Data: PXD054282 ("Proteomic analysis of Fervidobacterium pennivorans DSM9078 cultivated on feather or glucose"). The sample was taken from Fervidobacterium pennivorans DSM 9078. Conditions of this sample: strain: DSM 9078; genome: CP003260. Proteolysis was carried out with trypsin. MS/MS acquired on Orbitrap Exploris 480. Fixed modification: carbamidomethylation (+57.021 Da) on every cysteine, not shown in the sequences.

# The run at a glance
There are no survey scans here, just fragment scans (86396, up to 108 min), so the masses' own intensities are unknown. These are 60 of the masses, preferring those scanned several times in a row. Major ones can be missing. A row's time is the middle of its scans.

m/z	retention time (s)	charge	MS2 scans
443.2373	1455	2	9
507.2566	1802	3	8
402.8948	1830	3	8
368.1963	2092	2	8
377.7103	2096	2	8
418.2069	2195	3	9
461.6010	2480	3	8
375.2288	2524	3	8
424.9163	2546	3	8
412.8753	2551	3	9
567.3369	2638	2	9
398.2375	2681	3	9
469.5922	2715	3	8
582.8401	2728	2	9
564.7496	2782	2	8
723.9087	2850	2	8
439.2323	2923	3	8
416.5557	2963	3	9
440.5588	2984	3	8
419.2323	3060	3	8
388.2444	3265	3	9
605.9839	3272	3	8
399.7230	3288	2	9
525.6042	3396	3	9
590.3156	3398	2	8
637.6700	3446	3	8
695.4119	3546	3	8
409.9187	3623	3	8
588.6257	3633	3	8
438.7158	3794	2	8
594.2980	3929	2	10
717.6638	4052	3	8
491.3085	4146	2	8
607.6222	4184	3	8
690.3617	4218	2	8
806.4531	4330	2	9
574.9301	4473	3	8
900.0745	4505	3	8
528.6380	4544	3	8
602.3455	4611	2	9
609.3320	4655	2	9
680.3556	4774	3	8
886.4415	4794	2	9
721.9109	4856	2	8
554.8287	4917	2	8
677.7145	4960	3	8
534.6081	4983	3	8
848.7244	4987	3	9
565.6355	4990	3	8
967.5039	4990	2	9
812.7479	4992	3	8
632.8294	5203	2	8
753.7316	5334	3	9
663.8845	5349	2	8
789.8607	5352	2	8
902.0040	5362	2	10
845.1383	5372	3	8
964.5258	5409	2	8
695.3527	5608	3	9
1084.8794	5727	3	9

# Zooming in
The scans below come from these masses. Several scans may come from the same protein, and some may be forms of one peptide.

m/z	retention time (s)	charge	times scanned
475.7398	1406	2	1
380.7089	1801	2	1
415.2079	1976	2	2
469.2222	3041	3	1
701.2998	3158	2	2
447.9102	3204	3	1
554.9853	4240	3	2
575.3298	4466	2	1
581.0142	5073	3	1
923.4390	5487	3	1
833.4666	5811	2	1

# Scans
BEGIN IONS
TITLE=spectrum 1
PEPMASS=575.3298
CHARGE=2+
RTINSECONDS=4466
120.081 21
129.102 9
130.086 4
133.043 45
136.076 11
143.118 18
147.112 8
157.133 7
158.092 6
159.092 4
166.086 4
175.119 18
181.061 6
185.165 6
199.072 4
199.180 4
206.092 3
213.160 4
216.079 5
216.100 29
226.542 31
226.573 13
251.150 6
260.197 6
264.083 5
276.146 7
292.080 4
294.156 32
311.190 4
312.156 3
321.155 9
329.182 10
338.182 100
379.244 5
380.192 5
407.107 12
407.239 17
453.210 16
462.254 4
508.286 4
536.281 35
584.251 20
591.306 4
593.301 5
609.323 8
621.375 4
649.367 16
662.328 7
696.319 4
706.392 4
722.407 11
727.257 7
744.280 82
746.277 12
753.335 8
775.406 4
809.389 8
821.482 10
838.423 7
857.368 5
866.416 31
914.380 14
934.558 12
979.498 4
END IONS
Best hit: SQLVIFSDIK - confident
Source protein: Uncharacterized protein (Ferpe_1544, H9UDL8)
Identified fragments: 120.081: Imm-F; 129.102: y1-H2O; 130.086: y1-NH3; 147.112: y1; 199.072: b2-NH3; 216.100: b2; 260.197: y2; 312.156: b3-NH3; 329.182: b3; 462.254: y4; 591.306: y5-H2O; 609.323: y5; 722.407: y6; 821.482: y7; 934.558: y8
Another precursor seems to contribute: GVHIEICGICMDYR/3 at m/z 574.93, with 175.119: y1; 294.156: b3; 338.182: y2; 407.239: b4; 453.210: y3; 536.281: b5; 584.251: y4; 649.367: b6; 744.280: y5; 857.368: y6; 866.416: b8; 914.380: y7; 979.498: b9

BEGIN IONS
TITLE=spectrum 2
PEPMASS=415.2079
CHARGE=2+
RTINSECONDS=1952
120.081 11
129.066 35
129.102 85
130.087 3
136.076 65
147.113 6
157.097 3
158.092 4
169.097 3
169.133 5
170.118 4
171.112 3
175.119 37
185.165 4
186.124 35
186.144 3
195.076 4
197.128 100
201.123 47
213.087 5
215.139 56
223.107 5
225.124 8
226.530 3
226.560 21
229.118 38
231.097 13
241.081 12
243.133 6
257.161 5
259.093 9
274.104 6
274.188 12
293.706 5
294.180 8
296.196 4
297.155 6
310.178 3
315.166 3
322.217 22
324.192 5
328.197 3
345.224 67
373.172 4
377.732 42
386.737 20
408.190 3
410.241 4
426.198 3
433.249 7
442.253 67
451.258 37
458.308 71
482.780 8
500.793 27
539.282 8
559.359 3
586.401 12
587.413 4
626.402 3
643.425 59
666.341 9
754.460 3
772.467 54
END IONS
Best hit: YSDAVFK - fairly confident
Source protein: Uncharacterized protein (Ferpe_1544, H9UDL8)
Identified fragments: 120.081: Imm-F; 129.102: y1-H2O; 130.087: y1-NH3; 136.076: Imm-Y; 147.113: y1; 223.107: a2; 294.180: y2; 666.341: y6
Another precursor seems to contribute: EIVEEGKIAVR/3 at m/z 414.91, with 175.119: y1; 243.133: b2; 274.188: y2; 345.224: y3; 458.308: y4; 586.401: y5; 643.425: y6; 772.467: y7

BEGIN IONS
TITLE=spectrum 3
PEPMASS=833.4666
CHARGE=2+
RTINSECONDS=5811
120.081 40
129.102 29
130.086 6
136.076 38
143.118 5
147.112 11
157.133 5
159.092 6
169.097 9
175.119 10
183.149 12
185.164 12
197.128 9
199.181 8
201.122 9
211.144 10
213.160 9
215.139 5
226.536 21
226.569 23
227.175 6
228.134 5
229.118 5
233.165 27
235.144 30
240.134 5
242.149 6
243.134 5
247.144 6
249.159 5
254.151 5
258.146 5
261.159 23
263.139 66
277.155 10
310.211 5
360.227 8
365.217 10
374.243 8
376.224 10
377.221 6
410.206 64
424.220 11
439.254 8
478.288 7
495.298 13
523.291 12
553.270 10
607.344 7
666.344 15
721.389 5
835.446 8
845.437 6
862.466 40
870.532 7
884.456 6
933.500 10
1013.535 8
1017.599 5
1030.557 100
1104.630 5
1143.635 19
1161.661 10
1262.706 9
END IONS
Best hit: YVFILPAPVIENYK - confident
Source protein: Uncharacterized protein (Ferpe_1544, H9UDL8)
Identified fragments: 120.081: Imm-F; 129.102: y1-H2O; 130.086: y1-NH3; 136.076: Imm-Y; 147.112: y1; 169.097: int(PA); 183.149: int(LP-CO); 185.164: int(VI-CO); 197.128: int(PV); 199.181: int(IL-CO); 211.144: int(LP); 213.160: int(VI); 215.139: int(IE-CO); 227.175: int(IL); 233.165: int(FI-CO); 235.144: a2; 243.134: int(IE); 247.144: int(VF); 261.159: int(FI); 263.139: b2; 310.211: int(PVI); 360.227: int(VFI); 365.217: int(PAPV); 374.243: int(FIL); 410.206: b3; 424.220: y3; 439.254: int(PVIE); 495.298: a4; 523.291: b4; 607.344: int(PAPVIE); 666.344: y5; 845.437: y7-NH3; 862.466: y7; 933.500: y8; 1013.535: y9-NH3; 1030.557: y9; 1143.635: y10

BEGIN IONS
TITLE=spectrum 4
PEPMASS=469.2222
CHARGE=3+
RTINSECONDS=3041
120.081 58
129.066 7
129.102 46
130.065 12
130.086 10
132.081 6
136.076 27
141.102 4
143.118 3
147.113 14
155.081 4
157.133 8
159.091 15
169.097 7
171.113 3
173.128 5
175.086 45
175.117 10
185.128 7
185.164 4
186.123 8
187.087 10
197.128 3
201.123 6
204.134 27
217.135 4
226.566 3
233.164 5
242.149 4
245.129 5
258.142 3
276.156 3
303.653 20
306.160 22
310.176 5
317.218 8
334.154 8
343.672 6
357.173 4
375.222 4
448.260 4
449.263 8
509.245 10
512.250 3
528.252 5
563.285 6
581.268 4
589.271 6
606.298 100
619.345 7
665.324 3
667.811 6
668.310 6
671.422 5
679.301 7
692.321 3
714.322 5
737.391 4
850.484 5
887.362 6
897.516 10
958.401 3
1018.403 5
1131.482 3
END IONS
Best hit: unidentified

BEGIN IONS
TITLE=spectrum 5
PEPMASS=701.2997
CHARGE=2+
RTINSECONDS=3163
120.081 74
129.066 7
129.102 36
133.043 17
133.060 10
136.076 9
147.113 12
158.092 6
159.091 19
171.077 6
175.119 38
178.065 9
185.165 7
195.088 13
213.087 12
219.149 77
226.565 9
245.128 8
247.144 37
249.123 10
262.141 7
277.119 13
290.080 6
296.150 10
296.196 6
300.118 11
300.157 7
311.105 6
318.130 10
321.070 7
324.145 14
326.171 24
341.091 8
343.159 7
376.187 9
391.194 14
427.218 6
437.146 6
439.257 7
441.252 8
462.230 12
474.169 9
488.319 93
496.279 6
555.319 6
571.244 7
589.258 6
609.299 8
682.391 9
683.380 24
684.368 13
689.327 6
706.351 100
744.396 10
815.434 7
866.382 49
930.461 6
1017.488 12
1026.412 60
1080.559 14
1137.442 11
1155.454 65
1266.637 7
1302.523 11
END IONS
Best hit: VFECCPFASER - confident
Source protein: Uncharacterized protein (Ferpe_1544, H9UDL8)
Identified fragments: 120.081: Imm-F; 133.043: Imm-C(cam); 158.092: y1-NH3; 175.119: y1; 219.149: a2; 245.128: int(PF); 247.144: b2; 249.123: int(FE-CO); 277.119: int(FE); 290.080: int(EC); 296.150: y5-H2O++; 321.070: int(CC); 376.187: b3; 391.194: y3; 437.146: int(FEC); 462.230: y4; 609.299: y5; 689.327: y6-NH3; 706.351: y6; 866.382: y7; 1026.412: y8; 1137.442: y9-H2O; 1155.454: y9; 1302.523: y10

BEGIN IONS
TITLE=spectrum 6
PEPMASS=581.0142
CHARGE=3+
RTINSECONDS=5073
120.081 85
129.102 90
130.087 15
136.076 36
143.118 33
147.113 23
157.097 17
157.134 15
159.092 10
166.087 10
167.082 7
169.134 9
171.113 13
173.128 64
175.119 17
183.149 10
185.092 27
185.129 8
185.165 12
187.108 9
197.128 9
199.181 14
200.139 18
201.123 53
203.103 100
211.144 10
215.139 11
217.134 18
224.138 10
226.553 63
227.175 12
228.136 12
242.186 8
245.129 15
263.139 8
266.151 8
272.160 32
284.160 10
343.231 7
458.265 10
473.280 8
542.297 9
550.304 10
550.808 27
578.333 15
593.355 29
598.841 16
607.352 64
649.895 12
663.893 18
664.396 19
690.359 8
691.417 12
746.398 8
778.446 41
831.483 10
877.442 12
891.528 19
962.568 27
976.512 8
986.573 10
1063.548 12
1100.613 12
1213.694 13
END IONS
Best hit: unknown

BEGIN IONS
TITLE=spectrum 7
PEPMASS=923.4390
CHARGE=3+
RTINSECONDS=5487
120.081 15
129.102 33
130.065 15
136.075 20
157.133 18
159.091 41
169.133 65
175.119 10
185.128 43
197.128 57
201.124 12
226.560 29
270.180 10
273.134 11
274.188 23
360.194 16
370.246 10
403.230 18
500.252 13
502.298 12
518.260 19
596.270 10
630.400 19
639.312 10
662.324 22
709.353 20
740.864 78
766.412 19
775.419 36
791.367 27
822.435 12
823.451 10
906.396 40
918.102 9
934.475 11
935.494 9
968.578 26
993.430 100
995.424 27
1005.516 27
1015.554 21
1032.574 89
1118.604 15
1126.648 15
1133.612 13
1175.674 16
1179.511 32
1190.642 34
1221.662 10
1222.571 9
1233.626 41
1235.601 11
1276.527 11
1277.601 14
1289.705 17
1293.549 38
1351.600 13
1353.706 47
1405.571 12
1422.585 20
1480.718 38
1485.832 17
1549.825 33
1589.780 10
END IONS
Best hit: KIQFLSGCALDLENWSDECVERV - confident
Source protein: Uncharacterized protein (Ferpe_1544, H9UDL8)
Identified fragments: 120.081: Imm-F; 159.091: Imm-W; 274.188: y2; 370.246: b3; 403.230: y3; 502.298: y4; 630.400: b5; 662.324: y5; 791.367: y6; 906.396: y7; 934.475: b8; 993.430: y8; 1005.516: b9; 1118.604: b10; 1179.511: y9; 1233.626: b11; 1276.527: y10-NH3; 1293.549: y10; 1405.571: y11-NH3; 1422.585: y11; 1589.780: b14
Another precursor seems to contribute: ALIPVYGTPLILNTM[+15.9949]SK/2 at m/z 924.02, with 185.128: b2; 596.270: y5; 709.353: y6; 822.435: y7; 1032.574: y9; 1190.642: y11; 1353.706: y12; 1549.825: y14

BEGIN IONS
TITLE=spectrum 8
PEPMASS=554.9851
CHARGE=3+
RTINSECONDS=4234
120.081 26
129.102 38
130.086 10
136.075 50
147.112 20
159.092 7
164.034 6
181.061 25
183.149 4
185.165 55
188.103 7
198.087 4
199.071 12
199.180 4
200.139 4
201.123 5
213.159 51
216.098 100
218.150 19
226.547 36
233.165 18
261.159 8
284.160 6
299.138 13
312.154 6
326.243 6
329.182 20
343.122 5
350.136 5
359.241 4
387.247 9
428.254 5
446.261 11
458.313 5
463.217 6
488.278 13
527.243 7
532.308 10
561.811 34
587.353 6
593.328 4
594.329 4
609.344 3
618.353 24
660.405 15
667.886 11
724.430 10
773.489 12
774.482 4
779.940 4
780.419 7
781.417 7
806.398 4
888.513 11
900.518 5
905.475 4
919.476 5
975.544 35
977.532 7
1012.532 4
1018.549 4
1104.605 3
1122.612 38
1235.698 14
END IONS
Compared with scan 1, this peptide measures about 513.29 Da heavier. Recurring here: that scan's b2, b3 and y1. Shifted by that mass: that scan's y2 to 773.489 (y7 here), y4 to 975.544 (y9 here), y5 to 1122.612 (y10 here), y6 to 1235.698 (y11 here).
Best hit: SQLVIFSDIKNTVAK - confident
Source protein: Uncharacterized protein (Ferpe_1544, H9UDL8)
Identified fragments: 120.081: Imm-F; 129.102: y1-H2O; 130.086: y1-NH3; 147.112: y1; 185.165: int(LV-CO); 188.103: a2; 198.087: b2-H2O; 199.071: b2-NH3; 200.139: y2-H2O; 201.123: y2-NH3; 213.159: int(LV); 216.098: b2; 218.150: y2; 233.165: int(IF-CO); 261.159: int(IF); 312.154: b3-NH3; 326.243: int(LVI); 329.182: b3; 350.136: int(FSD); 387.247: y7++; 428.254: b4; 463.217: int(IFSD); 488.278: y9++; 532.308: y5; 561.811: y10++; 609.344: y11-H2O++; 618.353: y11++; 660.405: y6; 667.886: y12++; 724.430: y13++; 773.489: y7; 779.940: y14-NH3++; 888.513: y8; 975.544: y9; 1104.605: y10-H2O; 1122.612: y10; 1235.698: y11

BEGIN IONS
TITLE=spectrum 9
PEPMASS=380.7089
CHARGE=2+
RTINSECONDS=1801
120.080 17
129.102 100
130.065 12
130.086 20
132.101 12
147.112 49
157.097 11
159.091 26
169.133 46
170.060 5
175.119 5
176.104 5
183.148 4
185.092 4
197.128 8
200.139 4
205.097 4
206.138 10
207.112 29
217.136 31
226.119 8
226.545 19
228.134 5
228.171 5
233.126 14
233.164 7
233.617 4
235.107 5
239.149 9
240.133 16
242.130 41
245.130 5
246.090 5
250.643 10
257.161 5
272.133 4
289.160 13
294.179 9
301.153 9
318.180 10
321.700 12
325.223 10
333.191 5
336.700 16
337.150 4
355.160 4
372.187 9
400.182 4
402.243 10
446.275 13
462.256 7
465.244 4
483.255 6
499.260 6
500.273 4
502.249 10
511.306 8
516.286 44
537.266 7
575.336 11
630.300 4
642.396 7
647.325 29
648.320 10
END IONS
Best hit: IMNIGGR - fairly confident
Source protein: Uncharacterized protein (Ferpe_1544, H9UDL8)
Identified fragments: 175.119: y1; 217.136: a2; 245.130: b2; 272.133: y3-NH3; 289.160: y3; 402.243: y4; 499.260: y5-NH3; 516.286: y5; 630.300: y6-NH3; 647.325: y6

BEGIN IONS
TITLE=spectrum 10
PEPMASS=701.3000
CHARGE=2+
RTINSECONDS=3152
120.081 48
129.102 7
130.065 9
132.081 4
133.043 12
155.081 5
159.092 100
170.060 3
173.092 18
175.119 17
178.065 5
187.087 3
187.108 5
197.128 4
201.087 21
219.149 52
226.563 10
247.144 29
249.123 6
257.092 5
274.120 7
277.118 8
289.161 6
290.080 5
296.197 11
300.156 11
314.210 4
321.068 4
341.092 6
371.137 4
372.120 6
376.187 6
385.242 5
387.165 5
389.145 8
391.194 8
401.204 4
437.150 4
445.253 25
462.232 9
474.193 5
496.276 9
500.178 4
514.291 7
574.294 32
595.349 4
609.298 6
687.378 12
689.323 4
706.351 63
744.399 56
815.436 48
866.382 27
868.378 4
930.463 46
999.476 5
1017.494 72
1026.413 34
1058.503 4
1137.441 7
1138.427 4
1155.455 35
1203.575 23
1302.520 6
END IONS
Same precursor as scan 5 and at about the same time. Recurring here: scan 5's y3, y4, y5, y6, y7, y8, y9 and y10.
Best hit: VFECCPFASER - confident
Source protein: Uncharacterized protein (Ferpe_1544, H9UDL8)
Identified fragments: 120.081: Imm-F; 133.043: Imm-C(cam); 175.119: y1; 219.149: a2; 247.144: b2; 376.187: b3; 391.194: y3; 437.150: int(FEC); 462.232: y4; 609.298: y5; 689.323: y6-NH3; 706.351: y6; 866.382: y7; 1026.413: y8; 1137.441: y9-H2O; 1138.427: y9-NH3; 1155.455: y9; 1302.520: y10

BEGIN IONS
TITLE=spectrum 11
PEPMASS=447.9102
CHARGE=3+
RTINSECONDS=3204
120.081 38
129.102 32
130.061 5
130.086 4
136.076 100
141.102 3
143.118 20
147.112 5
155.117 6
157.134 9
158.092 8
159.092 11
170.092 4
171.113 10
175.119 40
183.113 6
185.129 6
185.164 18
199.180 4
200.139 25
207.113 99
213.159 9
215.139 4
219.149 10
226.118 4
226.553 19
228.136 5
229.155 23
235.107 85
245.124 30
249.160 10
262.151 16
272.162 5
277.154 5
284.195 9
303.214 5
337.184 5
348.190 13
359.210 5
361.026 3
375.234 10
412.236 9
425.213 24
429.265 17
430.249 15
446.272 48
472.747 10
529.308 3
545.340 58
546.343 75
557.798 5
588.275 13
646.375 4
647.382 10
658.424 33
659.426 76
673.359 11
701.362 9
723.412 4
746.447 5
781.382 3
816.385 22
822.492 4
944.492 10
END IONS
Best hit: NLGIKDLYYSR - confident
Source protein: Uncharacterized protein (Ferpe_1544, H9UDL8)
Identified fragments: 136.076: Imm-Y; 158.092: y1-NH3; 175.119: y1; 200.139: a2; 228.136: b2; 245.124: y2-NH3; 262.151: y2; 284.195: int(LGI); 425.213: y3; 472.747: y7++; 557.798: y9++; 588.275: y4; 701.362: y5; 816.385: y6; 944.492: y7

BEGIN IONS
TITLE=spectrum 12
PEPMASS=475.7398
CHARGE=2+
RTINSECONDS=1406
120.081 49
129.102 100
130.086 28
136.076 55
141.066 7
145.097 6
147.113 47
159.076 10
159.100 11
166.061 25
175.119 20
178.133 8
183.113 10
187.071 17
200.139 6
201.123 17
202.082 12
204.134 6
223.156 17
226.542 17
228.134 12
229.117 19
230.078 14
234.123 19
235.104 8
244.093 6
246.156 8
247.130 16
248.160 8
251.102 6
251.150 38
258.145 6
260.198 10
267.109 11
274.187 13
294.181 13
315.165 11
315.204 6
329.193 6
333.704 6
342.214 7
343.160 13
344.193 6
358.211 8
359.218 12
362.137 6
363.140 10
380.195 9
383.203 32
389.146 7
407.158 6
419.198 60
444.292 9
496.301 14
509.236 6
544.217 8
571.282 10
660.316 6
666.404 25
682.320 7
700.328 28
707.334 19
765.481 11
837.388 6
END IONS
Best hit: LHEYNFK - confident
Source protein: Uncharacterized protein (Ferpe_1544, H9UDL8)
Identified fragments: 120.081: Imm-F; 129.102: y1-H2O; 130.086: y1-NH3; 136.076: Imm-Y; 147.113: y1; 223.156: a2; 251.150: b2; 294.181: y2; 380.195: b3; 389.146: int(EYN-H2O); 407.158: int(EYN); 419.198: y6++; 544.217: int(HEYN); 571.282: y4; 682.320: y5-H2O; 700.328: y5; 837.388: y6

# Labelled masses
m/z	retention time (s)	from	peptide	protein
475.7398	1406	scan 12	LHEYNFK	Uncharacterized protein (H9UDL8)
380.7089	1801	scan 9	IMNIGGR	Uncharacterized protein (H9UDL8)
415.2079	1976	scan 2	YSDAVFK	Uncharacterized protein (H9UDL8)
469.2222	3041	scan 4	not assigned	-
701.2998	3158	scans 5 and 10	VFECCPFASER	Uncharacterized protein (H9UDL8)
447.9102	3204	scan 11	NLGIKDLYYSR	Uncharacterized protein (H9UDL8)
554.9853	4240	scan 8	SQLVIFSDIKNTVAK	Uncharacterized protein (H9UDL8)
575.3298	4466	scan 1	SQLVIFSDIK	Uncharacterized protein (H9UDL8)
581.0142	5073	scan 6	not assigned	-
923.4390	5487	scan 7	KIQFLSGCALDLENWSDECVERV	Uncharacterized protein (H9UDL8)
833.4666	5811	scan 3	YVFILPAPVIENYK	Uncharacterized protein (H9UDL8)

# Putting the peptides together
- Scans 1, 2, 3, 5, 7, 8, 9, 10, 11 and 12: 9 peptides of Uncharacterized protein (Ferpe_1544, H9UDL8). These scans cover residues 4-36, 64-81, 89-109 and 113-135 of its 135 residues.